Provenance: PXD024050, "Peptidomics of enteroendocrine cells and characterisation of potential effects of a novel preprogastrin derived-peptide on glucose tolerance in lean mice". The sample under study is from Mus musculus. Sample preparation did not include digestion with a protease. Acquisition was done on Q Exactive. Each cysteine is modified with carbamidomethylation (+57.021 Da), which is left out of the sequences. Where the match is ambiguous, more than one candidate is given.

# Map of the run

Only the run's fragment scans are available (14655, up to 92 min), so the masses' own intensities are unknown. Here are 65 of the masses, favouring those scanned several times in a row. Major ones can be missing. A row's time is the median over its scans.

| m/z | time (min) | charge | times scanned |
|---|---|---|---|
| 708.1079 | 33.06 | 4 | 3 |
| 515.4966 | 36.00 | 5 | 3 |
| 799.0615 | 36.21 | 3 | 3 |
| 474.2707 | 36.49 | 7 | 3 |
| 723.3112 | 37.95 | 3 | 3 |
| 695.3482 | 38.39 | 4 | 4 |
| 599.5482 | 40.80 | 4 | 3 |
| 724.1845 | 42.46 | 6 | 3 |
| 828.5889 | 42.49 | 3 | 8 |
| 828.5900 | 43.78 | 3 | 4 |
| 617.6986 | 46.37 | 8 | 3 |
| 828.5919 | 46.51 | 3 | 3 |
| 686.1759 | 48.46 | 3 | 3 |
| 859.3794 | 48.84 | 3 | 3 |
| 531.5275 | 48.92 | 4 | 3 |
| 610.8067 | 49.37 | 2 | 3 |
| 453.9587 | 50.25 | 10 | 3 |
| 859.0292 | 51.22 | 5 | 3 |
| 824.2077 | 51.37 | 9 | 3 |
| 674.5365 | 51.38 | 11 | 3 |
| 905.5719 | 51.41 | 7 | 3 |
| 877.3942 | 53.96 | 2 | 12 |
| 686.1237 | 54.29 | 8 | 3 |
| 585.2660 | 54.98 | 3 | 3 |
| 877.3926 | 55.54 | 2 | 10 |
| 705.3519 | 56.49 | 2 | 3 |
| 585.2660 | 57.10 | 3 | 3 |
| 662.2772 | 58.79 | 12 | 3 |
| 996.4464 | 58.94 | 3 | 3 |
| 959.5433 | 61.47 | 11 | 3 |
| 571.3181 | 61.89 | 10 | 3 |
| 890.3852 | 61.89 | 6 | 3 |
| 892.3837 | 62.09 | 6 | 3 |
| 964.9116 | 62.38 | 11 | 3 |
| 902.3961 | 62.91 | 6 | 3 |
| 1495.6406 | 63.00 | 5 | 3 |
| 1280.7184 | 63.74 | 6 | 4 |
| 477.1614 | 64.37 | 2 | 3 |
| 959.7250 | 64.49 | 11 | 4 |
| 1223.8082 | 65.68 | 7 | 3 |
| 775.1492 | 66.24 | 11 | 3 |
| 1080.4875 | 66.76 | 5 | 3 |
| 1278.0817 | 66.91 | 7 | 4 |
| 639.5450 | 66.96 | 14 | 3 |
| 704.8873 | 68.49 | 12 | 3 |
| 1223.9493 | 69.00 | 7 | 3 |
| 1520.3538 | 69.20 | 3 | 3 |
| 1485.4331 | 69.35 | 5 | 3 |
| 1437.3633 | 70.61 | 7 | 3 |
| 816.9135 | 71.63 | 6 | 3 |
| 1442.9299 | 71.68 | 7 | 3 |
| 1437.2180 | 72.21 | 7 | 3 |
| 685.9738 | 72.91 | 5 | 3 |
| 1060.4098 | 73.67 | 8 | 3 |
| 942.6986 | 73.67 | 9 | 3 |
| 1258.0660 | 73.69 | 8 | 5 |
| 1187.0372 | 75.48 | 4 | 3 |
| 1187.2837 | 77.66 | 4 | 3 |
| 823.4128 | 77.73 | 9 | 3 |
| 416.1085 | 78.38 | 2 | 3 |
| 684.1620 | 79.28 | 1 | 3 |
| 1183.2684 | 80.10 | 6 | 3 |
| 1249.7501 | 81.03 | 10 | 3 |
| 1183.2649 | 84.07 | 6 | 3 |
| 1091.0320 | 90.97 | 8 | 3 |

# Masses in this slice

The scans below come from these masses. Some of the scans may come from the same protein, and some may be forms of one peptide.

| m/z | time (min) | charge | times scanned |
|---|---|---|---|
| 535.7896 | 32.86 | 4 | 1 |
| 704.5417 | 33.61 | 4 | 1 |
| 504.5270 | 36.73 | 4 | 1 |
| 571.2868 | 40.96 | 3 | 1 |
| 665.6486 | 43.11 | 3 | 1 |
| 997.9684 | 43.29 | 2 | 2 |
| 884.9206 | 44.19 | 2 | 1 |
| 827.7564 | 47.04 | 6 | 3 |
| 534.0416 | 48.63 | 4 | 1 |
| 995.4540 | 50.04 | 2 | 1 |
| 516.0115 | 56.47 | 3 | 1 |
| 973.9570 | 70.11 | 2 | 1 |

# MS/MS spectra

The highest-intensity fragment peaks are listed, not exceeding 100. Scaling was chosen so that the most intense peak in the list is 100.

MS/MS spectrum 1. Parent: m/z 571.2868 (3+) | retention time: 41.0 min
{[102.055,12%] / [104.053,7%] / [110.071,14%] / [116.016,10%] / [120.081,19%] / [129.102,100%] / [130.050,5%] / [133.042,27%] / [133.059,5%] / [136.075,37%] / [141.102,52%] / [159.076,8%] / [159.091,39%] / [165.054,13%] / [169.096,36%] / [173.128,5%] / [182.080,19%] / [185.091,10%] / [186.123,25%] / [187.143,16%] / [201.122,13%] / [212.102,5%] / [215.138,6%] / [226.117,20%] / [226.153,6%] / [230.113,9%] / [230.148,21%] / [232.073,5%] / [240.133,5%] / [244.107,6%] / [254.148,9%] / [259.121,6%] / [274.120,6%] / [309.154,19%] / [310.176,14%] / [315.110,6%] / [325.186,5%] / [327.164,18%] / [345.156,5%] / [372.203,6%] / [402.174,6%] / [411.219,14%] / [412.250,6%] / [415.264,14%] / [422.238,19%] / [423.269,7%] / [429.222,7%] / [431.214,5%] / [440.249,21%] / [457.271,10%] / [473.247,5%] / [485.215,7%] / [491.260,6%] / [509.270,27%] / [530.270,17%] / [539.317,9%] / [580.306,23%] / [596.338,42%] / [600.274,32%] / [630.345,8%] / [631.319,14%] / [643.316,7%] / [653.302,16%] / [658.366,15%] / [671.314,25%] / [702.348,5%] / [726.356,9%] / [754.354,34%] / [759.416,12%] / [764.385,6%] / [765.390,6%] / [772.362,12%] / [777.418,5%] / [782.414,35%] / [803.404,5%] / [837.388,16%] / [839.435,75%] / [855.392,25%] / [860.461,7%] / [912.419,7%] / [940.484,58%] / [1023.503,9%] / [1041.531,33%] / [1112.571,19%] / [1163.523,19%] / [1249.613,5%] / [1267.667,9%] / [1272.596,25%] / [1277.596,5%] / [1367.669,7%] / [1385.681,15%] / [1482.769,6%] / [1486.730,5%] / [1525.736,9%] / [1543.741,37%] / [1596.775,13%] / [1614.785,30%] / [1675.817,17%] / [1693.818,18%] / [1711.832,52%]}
Candidate: PAGTLCATTGWGKTKY [99%]
From: Chymotrypsinogen B (Ctrb1, Q9CR35)
Identified fragments: {"839.435": "y7", "940.484": "y8", "1711.832": "p", "141.102": "a2", "596.338": "y5", "159.091": "W immonium", "136.075": "Y immonium", "1543.741": "y14", "169.096": "b2", "782.414": "y6", "754.354": "b8-18", "1041.531": "y9", "600.274": "b6", "1614.785": "y15", "133.042": "C(cam) immonium", "186.123": "int GK", "1272.596": "y11", "671.314": "b7", "855.392": "b9-18", "230.148": "int KT", "440.249": "b5", "226.117": "b3", "309.154": "b4-18", "422.238": "b5-18", "182.080": "y1", "1112.571": "y10", "327.164": "b4", "187.143": "int TL-28", "653.302": "b7-18", "1385.681": "y12", "310.176": "y2", "415.264": "int GKTK", "411.219": "y3", "1596.775": "y15-18", "772.362": "b8", "539.317": "y4", "230.113": "int AGT", "1525.736": "y14-18", "159.076": "int GT", "429.222": "int GWGK", "643.316": "a7", "912.419": "b10-18", "1367.669": "y12-18", "402.174": "int TGWG", "215.138": "int TL", "765.390": "y6-17", "412.250": "a5", "244.107": "int GW", "274.120": "int LC", "372.203": "int WGK", "345.156": "int LCA", "473.247": "int WGKT", "1486.730": "y13", "232.073": "int CA", "212.102": "int AGT-18"}

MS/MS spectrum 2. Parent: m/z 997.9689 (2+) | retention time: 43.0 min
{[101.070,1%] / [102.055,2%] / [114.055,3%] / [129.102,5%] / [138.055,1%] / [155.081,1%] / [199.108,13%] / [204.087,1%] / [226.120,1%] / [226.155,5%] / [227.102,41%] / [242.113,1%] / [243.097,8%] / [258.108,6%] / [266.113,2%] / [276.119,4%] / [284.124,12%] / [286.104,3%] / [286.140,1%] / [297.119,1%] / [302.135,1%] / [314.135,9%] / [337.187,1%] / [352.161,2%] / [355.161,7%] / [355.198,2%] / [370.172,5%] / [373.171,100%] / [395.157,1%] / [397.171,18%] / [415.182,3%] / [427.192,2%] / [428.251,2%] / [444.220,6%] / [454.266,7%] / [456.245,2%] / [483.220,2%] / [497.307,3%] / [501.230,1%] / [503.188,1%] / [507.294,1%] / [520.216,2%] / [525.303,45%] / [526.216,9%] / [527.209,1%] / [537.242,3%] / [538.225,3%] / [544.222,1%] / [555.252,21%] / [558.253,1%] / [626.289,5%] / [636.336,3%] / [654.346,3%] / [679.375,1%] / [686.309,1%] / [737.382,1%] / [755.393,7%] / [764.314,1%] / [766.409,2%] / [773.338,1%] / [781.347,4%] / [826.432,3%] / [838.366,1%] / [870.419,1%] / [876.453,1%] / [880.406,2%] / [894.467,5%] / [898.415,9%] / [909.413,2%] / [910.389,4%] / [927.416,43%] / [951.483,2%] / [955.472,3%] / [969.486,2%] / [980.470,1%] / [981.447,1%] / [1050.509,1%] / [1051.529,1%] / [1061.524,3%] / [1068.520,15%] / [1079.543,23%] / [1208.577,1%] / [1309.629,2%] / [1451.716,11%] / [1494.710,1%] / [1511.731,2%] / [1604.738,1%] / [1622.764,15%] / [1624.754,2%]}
Candidate: [+42.0106]-AEATEPKEVAPGSQGQPEGA [99%]
From: Chloride intracellular channel protein 6 (Clic6, Q8BHB9)
Identified fragments: {"373.171": "y4", "525.303": "int PKEVA", "927.416": "y10", "227.102": "int EP", "555.252": "int PGSQGQ", "397.171": "b4-18", "1068.520": "b10", "1622.764": "b16", "199.108": "int EP-28", "284.124": "int PEG", "1451.716": "y15", "898.415": "b8", "314.135": "b3", "526.216": "b5-18", "243.097": "b2", "355.161": "y4-18", "454.266": "int PKEV", "258.108": "y3-18", "226.155": "int PK", "370.172": "int PGSQ", "276.119": "y3", "910.389": "y10-17", "415.182": "b4", "114.055": "b1", "1309.629": "b13", "909.413": "y10-18", "456.245": "int TEPK", "880.406": "b8-18", "483.220": "y5-18", "266.113": "int PEG-18", "102.055": "E immonium", "428.251": "int KEVA", "427.192": "int PGSQG", "355.198": "int EPK", "1494.710": "b15", "558.253": "y6", "686.309": "y7", "155.081": "int PG", "501.230": "y5", "286.140": "a3", "870.419": "a8", "1050.509": "b10-18", "544.222": "b5", "773.338": "y8", "302.135": "int EAT", "226.120": "int QP", "101.070": "Q immonium", "242.113": "int PGS", "337.187": "int EPK-18"}

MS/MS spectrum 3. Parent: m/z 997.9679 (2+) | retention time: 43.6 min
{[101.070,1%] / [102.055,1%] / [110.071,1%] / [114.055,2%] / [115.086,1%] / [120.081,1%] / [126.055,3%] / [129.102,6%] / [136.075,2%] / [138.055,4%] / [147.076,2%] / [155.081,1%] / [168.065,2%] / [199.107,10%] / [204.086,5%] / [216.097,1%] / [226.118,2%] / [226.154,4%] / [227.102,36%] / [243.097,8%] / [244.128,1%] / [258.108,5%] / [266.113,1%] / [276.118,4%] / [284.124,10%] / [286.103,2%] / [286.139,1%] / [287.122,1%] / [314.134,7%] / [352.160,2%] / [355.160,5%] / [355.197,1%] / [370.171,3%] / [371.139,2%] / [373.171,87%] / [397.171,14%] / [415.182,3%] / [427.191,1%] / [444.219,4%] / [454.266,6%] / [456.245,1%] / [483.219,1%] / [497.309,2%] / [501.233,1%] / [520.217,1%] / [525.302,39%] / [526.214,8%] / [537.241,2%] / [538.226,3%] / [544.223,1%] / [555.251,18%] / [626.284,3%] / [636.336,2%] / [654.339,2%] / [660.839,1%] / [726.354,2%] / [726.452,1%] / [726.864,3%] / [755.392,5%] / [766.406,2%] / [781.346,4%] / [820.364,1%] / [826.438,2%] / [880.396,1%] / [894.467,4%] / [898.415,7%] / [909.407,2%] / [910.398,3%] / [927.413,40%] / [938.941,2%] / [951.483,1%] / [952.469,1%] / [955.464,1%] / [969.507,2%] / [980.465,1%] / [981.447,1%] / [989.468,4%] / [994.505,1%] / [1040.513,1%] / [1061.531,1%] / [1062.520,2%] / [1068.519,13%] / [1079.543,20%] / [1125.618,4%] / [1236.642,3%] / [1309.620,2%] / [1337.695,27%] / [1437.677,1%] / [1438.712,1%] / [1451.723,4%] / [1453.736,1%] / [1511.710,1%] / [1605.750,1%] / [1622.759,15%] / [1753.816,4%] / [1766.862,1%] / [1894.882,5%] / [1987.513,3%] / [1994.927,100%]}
The same precursor as scan 2. Shared peaks include scan 2's b10, b13, b16, y3, y4, y5, y10 and y15.
Candidate: [+42.0106]-AEATEPKEVAPGSQGQPEGA [99%]
From: Chloride intracellular channel protein 6 (Clic6, Q8BHB9)
Identified fragments: {"1994.927": "p", "373.171": "y4", "927.413": "y10", "525.302": "int PKEVA", "555.251": "int PGSQGQ", "1622.759": "b16", "397.171": "b4-18", "1068.519": "b10", "284.124": "int PEG", "526.214": "b5-18", "243.097": "b2", "898.415": "b8", "314.134": "b3", "454.266": "int PKEV", "258.108": "y3-18", "355.160": "y4-18", "276.118": "y3", "1451.723": "y15", "910.398": "y10-17", "370.171": "int PGSQ", "415.182": "b4", "909.407": "y10-18", "726.354": "y15^2", "147.076": "y2", "226.118": "int APG", "114.055": "b1", "1309.620": "b13", "980.465": "b9-17", "102.055": "E immonium", "483.219": "y5-18", "355.197": "int EPK", "456.245": "int TEPK", "101.070": "Q immonium", "286.139": "a3", "427.191": "int PGSQG", "266.113": "int PEG-18", "1437.677": "b14", "1605.750": "b16-17", "501.233": "y5", "544.223": "b5", "880.396": "b8-18"}

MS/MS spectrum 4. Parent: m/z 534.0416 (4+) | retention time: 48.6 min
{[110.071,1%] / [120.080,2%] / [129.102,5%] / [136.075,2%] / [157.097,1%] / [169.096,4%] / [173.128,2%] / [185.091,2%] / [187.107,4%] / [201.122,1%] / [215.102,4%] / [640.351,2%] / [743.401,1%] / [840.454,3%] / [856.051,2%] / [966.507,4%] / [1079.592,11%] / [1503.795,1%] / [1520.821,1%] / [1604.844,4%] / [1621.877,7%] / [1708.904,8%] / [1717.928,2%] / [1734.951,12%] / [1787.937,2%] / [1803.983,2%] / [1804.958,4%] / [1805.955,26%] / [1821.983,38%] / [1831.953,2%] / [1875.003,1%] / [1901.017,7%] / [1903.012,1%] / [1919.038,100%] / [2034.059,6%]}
Candidate: VDPSLTVRADITGRYSNRL [90%]
From: Anterior gradient protein 2 homolog (Agr2, O88312) (or a close relative)
Identified fragments: {"1919.038": "y17", "1821.983": "y16", "1734.951": "y15", "1079.592": "y9", "1621.877": "y14", "1901.017": "y17-18", "2034.059": "y18", "187.107": "a2", "215.102": "b2", "1604.844": "y14-17", "966.507": "y8", "1804.958": "y16-17", "1717.928": "y15-17", "640.351": "y17^3", "136.075": "Y immonium", "173.128": "int SL-28", "1803.983": "y16-18", "185.091": "int PS", "201.122": "int SL", "157.097": "int PS-28", "1503.795": "y13-17", "1520.821": "y13"}

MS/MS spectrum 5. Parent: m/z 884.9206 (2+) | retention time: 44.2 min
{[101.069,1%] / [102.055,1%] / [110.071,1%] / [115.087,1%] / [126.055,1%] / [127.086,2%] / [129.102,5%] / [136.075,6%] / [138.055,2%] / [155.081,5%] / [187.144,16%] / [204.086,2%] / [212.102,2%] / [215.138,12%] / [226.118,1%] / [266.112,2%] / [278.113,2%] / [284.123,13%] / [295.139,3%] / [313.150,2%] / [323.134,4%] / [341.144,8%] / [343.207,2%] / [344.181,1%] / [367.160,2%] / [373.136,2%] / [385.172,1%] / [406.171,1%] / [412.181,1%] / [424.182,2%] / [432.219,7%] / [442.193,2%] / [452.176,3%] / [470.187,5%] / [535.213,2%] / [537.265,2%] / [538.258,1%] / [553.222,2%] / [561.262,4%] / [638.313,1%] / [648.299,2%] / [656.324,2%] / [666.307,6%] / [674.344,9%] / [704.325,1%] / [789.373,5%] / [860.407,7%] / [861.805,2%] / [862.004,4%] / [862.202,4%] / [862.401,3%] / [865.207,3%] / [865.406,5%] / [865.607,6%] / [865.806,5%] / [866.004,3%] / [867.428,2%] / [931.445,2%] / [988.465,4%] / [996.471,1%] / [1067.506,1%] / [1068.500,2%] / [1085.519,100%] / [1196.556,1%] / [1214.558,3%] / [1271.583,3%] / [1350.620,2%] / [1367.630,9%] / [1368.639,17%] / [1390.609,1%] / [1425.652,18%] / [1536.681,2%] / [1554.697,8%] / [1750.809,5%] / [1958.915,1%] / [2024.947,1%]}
Candidate: TIEGPGEPGAADLEGREA [99%]
From: Chloride intracellular channel protein 6 (Clic6, Q8BHB9)
Identified fragments: {"1085.519": "y11", "1425.652": "y15", "1368.639": "y14", "187.144": "a2", "284.123": "int EGP", "215.138": "b2", "674.344": "y6", "1554.697": "y16", "341.144": "int EGPG", "432.219": "y4", "860.407": "y8", "666.307": "b7-18", "789.373": "y7", "155.081": "int GP", "988.465": "y10", "561.262": "y5", "1271.583": "y13", "1214.558": "y12", "1350.620": "y14-18", "931.445": "y9", "212.102": "int GPG", "266.112": "int EGP-18", "537.265": "b6-18", "127.086": "int GP-28", "1536.681": "y16-18", "1068.500": "y11-17", "412.181": "int PGAAD", "1067.506": "y11-18", "226.118": "int PGA", "344.181": "b3", "102.055": "E immonium", "1196.556": "y12-18", "704.325": "y15-18^2"}

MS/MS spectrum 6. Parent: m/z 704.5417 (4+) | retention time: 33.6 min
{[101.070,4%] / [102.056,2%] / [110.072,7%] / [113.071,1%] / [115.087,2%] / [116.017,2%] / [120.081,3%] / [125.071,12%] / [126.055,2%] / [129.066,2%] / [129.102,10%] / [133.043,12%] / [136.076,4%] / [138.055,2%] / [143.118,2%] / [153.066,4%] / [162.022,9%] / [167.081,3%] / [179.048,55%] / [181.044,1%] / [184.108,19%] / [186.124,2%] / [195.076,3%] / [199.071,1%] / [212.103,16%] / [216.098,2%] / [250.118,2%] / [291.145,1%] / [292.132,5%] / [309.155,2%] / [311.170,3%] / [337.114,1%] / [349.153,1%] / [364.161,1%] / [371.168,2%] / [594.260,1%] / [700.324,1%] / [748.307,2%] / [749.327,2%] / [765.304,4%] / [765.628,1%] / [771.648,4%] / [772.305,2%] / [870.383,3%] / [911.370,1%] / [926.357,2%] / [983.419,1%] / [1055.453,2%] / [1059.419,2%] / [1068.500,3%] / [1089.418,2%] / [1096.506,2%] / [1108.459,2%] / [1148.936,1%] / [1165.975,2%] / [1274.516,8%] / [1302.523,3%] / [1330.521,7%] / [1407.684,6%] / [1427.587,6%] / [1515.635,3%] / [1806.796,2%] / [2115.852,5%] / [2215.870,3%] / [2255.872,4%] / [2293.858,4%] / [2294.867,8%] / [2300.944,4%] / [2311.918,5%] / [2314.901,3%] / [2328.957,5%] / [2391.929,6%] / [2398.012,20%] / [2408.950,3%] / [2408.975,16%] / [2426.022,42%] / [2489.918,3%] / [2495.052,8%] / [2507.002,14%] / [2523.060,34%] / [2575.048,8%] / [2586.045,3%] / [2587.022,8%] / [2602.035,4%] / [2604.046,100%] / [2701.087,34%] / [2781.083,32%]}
Candidate: NPPNVCQRDGQCDGKYKCCEGIC [90%]
From: Antileukoproteinase (Slpi, P97430)
Identified fragments: {"2604.046": "y21", "179.048": "y1", "2701.087": "y22", "184.108": "a2", "212.103": "b2", "2507.002": "y20", "133.043": "C(cam) immonium", "1274.516": "y10", "2294.867": "y18+i", "2587.022": "y21-17", "2115.852": "y17-18", "292.132": "y2", "2293.858": "y18", "136.076": "Y immonium", "101.070": "Q immonium", "765.304": "y18^3", "195.076": "b2-17", "2586.045": "y21-18", "1302.523": "y21^2", "311.170": "int PNV", "186.124": "int GK", "926.357": "y7", "102.056": "E immonium", "1089.418": "y8", "309.155": "b3", "291.145": "b3-18", "349.153": "y3"}

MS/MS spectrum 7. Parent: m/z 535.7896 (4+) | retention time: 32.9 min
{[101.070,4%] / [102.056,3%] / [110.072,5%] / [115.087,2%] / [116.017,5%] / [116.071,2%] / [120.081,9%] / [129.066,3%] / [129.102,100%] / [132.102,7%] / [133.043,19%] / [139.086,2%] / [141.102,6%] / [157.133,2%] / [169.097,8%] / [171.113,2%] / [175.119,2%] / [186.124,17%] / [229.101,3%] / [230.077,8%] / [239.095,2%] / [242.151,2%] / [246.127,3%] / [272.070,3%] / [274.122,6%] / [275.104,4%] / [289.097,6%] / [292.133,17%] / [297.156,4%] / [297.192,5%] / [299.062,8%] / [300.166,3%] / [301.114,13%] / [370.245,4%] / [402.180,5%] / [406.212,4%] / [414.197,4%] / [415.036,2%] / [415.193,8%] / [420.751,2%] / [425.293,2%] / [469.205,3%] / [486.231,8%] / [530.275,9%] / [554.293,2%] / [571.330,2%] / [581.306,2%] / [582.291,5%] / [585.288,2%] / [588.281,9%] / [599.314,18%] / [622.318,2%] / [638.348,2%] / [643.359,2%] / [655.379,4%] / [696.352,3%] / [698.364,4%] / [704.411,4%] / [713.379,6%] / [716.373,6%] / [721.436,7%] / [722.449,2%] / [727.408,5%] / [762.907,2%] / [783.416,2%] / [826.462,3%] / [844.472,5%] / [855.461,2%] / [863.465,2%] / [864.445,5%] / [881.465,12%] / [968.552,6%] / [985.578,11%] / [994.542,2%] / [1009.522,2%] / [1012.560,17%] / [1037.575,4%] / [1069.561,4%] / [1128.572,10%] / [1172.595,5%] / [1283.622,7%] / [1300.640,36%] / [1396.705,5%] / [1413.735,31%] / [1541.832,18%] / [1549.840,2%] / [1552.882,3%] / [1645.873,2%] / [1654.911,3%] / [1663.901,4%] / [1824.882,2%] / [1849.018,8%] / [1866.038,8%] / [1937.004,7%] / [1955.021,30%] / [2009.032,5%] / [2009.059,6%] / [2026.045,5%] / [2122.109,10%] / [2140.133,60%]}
Candidate: GKNDAIKIGACPAKKPAQCL [99%]
From: Antileukoproteinase (Slpi, P97430)
Identified fragments: {"2140.133": "p", "1300.640": "y12", "1413.735": "y13", "1955.021": "y18", "133.043": "C(cam) immonium", "1541.832": "y14", "599.314": "b6", "292.133": "y2", "1012.560": "y9", "186.124": "b2", "301.114": "int NDA", "588.281": "y5", "415.193": "b4", "486.231": "b5", "169.097": "b2-17", "1849.018": "b18", "230.077": "int ND", "1283.622": "y12-17", "1937.004": "y18-18", "132.102": "y1", "716.373": "y6", "274.122": "y2-18", "968.552": "b10", "289.097": "int QC", "727.408": "b7", "844.472": "y7", "402.180": "y3-18", "2009.032": "b19", "297.192": "int PAK", "1172.595": "y10", "1396.705": "y13-17", "582.291": "b6-17", "414.197": "int NDAI", "370.245": "int KIGA", "297.156": "int PAQ", "101.070": "Q immonium", "469.205": "b5-17", "1654.911": "y15", "129.066": "int GA", "300.166": "b3", "171.113": "int IG", "581.306": "b6-18", "622.318": "y11^2", "762.907": "y14-17^2", "420.751": "b8^2", "242.151": "int IGA"}

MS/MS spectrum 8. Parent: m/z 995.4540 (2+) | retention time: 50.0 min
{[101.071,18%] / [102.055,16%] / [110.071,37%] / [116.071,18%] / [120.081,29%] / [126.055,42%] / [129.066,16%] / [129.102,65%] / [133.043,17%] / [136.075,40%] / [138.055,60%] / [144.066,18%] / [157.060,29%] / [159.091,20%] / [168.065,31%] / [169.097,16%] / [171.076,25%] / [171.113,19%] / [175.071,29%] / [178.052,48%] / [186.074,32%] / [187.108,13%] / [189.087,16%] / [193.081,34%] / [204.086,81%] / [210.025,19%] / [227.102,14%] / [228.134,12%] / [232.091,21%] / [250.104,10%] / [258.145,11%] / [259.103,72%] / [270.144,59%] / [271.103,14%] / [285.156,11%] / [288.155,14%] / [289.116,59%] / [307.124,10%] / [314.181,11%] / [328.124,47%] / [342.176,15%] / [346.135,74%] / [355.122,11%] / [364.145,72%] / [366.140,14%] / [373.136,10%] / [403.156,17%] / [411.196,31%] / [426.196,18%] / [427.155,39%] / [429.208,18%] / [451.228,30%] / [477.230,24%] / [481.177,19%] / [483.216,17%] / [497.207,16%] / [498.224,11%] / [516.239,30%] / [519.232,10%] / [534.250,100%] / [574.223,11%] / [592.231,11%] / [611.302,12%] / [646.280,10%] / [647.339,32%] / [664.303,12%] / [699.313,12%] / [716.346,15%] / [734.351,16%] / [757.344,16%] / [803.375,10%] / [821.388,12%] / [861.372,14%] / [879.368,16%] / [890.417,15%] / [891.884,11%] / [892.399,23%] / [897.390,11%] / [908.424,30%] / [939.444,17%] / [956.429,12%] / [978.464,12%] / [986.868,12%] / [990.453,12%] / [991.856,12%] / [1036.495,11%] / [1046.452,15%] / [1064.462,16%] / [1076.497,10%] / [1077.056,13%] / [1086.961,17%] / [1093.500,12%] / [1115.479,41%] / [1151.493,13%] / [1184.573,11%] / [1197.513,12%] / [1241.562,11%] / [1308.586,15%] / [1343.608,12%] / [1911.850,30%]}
Candidate: STVSSGYGSAGGASSSLGLGGGSS [99%]
From: Keratin, type II cytoskeletal 6A (Krt6a, P50446) (or a close relative)
Identified fragments: {"534.250": "y7", "346.135": "y5-18", "259.103": "int GGGS", "364.145": "y5", "270.144": "b3-18", "289.116": "y4-18", "136.075": "Y immonium", "193.081": "y2", "647.339": "y8", "908.424": "y11", "516.239": "y7-18", "175.071": "y2-18", "171.076": "b2-18", "477.230": "y6", "232.091": "y3-18", "879.368": "b10-18", "189.087": "b2", "1064.462": "b13-18", "1308.586": "y17", "716.346": "y9-18", "890.417": "y11-18", "288.155": "b3", "1151.493": "b14-18", "228.134": "int GLG", "664.303": "b7-18", "1093.500": "y14", "821.388": "y10", "285.156": "int GLGG", "897.390": "b10", "1036.495": "y13", "258.145": "int SLG", "250.104": "y3", "519.232": "b6", "803.375": "y10-18", "307.124": "y4"}

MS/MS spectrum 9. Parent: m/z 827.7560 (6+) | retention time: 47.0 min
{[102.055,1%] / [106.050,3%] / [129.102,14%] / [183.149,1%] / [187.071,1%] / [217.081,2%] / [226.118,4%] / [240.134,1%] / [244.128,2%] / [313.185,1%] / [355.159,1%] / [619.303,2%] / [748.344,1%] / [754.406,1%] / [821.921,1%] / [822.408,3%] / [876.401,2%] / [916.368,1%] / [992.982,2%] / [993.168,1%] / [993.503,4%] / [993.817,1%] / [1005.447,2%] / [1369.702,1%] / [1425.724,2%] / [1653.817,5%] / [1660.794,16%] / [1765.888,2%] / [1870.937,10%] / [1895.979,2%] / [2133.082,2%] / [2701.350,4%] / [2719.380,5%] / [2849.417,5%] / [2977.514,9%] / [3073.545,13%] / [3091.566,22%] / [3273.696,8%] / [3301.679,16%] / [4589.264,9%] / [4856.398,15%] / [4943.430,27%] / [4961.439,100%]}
Candidate: unassigned

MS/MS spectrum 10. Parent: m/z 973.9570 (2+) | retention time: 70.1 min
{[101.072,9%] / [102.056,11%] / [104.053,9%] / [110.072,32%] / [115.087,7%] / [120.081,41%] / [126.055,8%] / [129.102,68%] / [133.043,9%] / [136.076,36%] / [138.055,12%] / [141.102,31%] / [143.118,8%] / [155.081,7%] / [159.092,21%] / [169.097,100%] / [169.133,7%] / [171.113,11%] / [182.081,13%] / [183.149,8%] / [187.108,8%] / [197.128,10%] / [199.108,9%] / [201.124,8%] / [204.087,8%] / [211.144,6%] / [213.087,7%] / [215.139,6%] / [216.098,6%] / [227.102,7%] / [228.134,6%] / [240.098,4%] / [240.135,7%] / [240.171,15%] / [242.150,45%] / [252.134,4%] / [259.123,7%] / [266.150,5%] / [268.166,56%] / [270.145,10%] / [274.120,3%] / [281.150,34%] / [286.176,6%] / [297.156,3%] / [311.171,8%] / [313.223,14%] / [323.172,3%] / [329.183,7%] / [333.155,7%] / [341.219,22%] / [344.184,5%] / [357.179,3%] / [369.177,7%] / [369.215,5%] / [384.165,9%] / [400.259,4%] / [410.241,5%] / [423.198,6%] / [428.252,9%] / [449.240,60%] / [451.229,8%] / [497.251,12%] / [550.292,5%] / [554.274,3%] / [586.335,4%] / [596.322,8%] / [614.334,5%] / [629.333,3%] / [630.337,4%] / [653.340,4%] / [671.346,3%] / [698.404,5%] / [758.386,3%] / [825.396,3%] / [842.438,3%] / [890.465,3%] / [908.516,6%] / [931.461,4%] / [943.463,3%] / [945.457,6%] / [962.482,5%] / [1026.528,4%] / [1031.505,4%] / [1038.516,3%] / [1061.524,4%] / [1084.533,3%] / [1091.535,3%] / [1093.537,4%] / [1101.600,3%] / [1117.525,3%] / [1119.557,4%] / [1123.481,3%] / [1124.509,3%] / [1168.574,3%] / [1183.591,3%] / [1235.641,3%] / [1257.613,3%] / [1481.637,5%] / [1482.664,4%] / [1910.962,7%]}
Candidate: AGIVSWGSGFCSTSTPAVY [90%]
From: Chymotrypsinogen B (Ctrb1, Q9CR35)
Identified fragments: {"449.240": "y4", "268.166": "int PAV", "242.150": "b3", "120.081": "F immonium", "136.076": "Y immonium", "281.150": "y2", "341.219": "b4", "159.092": "W immonium", "313.223": "a4", "182.081": "y1", "270.145": "int TPA", "101.072": "a2", "428.252": "b5", "133.043": "C(cam) immonium", "596.322": "b6-18", "962.482": "b10", "614.334": "b6", "369.215": "int TPAV", "410.241": "b5-18", "550.292": "y5", "586.335": "a6", "400.259": "a5", "252.134": "int TPA-18", "653.340": "b7-18", "671.346": "b7", "758.386": "b8", "357.179": "int STPA", "825.396": "y8"}

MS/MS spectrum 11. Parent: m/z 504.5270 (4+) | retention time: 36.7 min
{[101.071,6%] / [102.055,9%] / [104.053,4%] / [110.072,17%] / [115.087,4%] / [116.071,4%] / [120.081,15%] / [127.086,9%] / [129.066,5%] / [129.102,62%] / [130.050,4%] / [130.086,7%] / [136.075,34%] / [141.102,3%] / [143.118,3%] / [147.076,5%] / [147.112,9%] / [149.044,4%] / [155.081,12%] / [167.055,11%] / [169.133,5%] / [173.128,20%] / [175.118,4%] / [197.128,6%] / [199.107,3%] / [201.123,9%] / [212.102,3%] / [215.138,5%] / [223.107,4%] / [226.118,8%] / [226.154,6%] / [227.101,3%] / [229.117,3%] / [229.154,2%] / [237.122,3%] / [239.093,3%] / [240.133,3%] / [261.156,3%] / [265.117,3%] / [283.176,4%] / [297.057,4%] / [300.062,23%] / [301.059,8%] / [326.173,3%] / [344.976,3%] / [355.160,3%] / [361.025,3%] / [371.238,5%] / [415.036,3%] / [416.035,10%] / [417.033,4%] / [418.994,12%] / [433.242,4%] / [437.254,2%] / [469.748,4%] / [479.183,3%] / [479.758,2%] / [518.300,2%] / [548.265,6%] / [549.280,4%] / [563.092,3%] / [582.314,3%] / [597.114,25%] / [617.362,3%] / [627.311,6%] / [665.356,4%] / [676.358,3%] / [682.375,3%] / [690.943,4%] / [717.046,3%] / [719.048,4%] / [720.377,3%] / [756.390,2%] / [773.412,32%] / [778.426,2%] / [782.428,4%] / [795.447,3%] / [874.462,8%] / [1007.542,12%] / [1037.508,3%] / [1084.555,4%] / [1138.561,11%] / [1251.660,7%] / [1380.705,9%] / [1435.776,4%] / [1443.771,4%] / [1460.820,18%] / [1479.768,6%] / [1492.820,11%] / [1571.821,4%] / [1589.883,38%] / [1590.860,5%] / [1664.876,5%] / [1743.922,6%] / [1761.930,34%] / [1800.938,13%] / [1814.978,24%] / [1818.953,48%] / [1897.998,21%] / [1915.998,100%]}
Candidate: VPGPGKVEITYTPKDGTQK [99%]
From: Isocitrate dehydrogenase [NADP] cytoplasmic (Idh1, O88844)
Identified fragments: {"1915.998": "y18", "129.102": "y1-18", "1818.953": "y17", "1761.930": "y16", "136.075": "Y immonium", "773.412": "y7", "1897.998": "y18-18", "1800.938": "y17-18", "155.081": "int PG", "1138.561": "y10", "1380.705": "y12", "102.055": "E immonium", "127.086": "int PG-28", "201.123": "int VE-28", "147.112": "y1", "874.462": "y8", "1251.660": "y11", "130.086": "y1-17", "226.154": "a3", "627.311": "int PKDGTQ", "101.071": "Q immonium", "548.265": "y5", "1479.768": "y13", "197.128": "b2", "1743.922": "y16-18", "1590.860": "y14-17", "169.133": "a2", "215.138": "int IT", "1664.876": "y15", "433.242": "y4", "283.176": "int PGK", "229.117": "int VE", "199.107": "int TP", "676.358": "y6", "265.117": "int TY", "1037.508": "y9", "212.102": "int GPG", "237.122": "int TY-28", "518.300": "b6-18", "479.758": "y18^4", "756.390": "y7-17"}

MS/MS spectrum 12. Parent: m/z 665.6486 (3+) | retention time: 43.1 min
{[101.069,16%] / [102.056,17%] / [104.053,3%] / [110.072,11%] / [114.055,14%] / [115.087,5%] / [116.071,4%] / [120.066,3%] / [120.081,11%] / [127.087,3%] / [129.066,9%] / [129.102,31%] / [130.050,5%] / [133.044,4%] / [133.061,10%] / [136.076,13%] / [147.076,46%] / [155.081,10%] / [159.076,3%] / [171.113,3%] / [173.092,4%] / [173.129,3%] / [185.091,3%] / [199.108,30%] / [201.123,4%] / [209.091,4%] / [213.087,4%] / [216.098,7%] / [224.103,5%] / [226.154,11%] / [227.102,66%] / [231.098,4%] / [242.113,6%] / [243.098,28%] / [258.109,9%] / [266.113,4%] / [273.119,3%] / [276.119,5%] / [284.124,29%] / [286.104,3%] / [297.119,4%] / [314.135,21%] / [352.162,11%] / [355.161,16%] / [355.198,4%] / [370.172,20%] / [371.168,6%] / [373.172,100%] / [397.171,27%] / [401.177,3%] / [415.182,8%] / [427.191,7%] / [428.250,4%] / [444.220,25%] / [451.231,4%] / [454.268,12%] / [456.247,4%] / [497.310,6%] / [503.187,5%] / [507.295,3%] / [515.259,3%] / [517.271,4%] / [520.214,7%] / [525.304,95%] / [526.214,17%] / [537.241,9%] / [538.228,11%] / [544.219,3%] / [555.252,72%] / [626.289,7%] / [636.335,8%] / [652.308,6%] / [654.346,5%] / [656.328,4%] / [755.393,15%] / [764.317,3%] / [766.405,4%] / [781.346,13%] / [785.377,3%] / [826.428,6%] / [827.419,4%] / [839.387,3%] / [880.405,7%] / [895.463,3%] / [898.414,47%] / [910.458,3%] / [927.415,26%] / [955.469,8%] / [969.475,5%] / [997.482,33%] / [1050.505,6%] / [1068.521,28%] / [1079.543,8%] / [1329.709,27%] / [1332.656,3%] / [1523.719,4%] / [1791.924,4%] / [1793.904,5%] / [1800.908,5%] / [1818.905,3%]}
Same neutral mass as scan 2, in a different charge state and at about the same time. The peaks in common include scan 2's b2, b3, b4, b8, b10, y3, y4 and y10.
Candidate: [+42.0106]-AEATEPKEVAPGSQGQPEGA [99%]
From: Chloride intracellular channel protein 6 (Clic6, Q8BHB9)
Identified fragments: {"373.172": "y4", "525.304": "int PKEVA", "555.252": "int PGSQGQ", "898.414": "b8", "147.076": "y2", "997.482": "b9", "284.124": "int PEG", "1068.521": "b10", "243.098": "b2", "397.171": "b4-18", "927.415": "y10", "314.135": "b3", "370.172": "int PGSQ", "526.214": "b5-18", "102.056": "E immonium", "355.161": "y4-18", "114.055": "b1", "454.268": "int PKEV", "129.066": "y2-18", "258.109": "y3-18", "415.182": "b4", "880.405": "b8-18", "427.191": "int PGSQG", "1050.505": "b10-18", "242.113": "int PGS", "276.119": "y3", "224.103": "int PGS-18", "456.247": "int TEPK", "266.113": "int PEG-18", "355.198": "int EPK", "428.250": "int KEVA", "273.119": "int GSQ", "401.177": "int SQGQ"}

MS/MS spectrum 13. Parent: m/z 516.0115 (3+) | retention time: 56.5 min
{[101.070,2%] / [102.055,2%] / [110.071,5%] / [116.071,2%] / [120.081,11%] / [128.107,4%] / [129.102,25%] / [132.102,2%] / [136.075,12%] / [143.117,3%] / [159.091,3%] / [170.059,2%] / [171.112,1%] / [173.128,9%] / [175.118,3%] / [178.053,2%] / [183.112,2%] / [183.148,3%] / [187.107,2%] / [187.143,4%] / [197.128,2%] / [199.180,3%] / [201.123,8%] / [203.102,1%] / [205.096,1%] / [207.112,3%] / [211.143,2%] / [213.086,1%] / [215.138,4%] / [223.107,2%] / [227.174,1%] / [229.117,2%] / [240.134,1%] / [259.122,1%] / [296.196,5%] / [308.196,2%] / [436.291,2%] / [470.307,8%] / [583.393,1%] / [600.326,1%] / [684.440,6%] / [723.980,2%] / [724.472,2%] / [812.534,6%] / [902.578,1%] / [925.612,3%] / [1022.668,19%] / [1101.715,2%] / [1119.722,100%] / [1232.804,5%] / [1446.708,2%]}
Candidate: VTIIPPLKTIPVVR [90%]
From: Mucin-2 (Muc5ac, E9QAQ8)
Identified fragments: {"1119.722": "y10", "1022.668": "y9", "173.128": "a2", "470.307": "y4", "201.123": "b2", "684.440": "y6", "812.534": "y7", "1232.804": "y11", "296.196": "b3-18", "215.138": "int TI", "187.143": "int TI-28", "183.148": "int IP-28", "199.180": "int II-28", "175.118": "y1", "925.612": "y8", "436.291": "int PPLK", "211.143": "int IP", "183.112": "b2-18", "1101.715": "y10-18", "308.196": "int IPP", "197.128": "int PV", "583.393": "y5", "227.174": "int II"}

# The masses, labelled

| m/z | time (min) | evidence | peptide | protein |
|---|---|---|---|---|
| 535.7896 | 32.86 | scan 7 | GKNDAIKIGACPAKKPAQCL | Slpi |
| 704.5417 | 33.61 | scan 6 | NPPNVCQRDGQCDGKYKCCEGIC | Slpi |
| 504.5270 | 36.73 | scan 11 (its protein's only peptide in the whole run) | VPGPGKVEITYTPKDGTQK | Idh1 (rests on one peptide) |
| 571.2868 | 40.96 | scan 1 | PAGTLCATTGWGKTKY | Ctrb1 |
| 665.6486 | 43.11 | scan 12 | [+42.0106]-AEATEPKEVAPGSQGQPEGA | Clic6 |
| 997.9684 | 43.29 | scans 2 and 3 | [+42.0106]-AEATEPKEVAPGSQGQPEGA | Clic6 |
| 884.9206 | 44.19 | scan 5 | TIEGPGEPGAADLEGREA | Clic6 |
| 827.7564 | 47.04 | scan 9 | unknown | - |
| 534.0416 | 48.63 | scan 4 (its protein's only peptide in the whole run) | VDPSLTVRADITGRYSNRL | Agr2 (or a close relative) (rests on one peptide) |
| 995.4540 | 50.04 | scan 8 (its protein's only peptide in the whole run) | STVSSGYGSAGGASSSLGLGGGSS | Krt6a (or a close relative) (rests on one peptide) |
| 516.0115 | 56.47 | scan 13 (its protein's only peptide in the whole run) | VTIIPPLKTIPVVR | Muc5ac (rests on one peptide) |
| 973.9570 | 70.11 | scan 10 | AGIVSWGSGFCSTSTPAVY | Ctrb1 |

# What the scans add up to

- Scans 1 and 10: 2 peptides of Chymotrypsinogen B (Ctrb1, Q9CR35). These scans cover residues 149-164 and 228-246 of its 263 residues.
- Scans 2, 3, 5 and 12: 2 peptides of Chloride intracellular channel protein 6 (Clic6, Q8BHB9). These scans cover residues 2-39 of its 596 residues.
- Scans 6 and 7: 2 peptides of Antileukoproteinase (Slpi, P97430). These scans cover residues 26-45 and 101-123 of its 131 residues.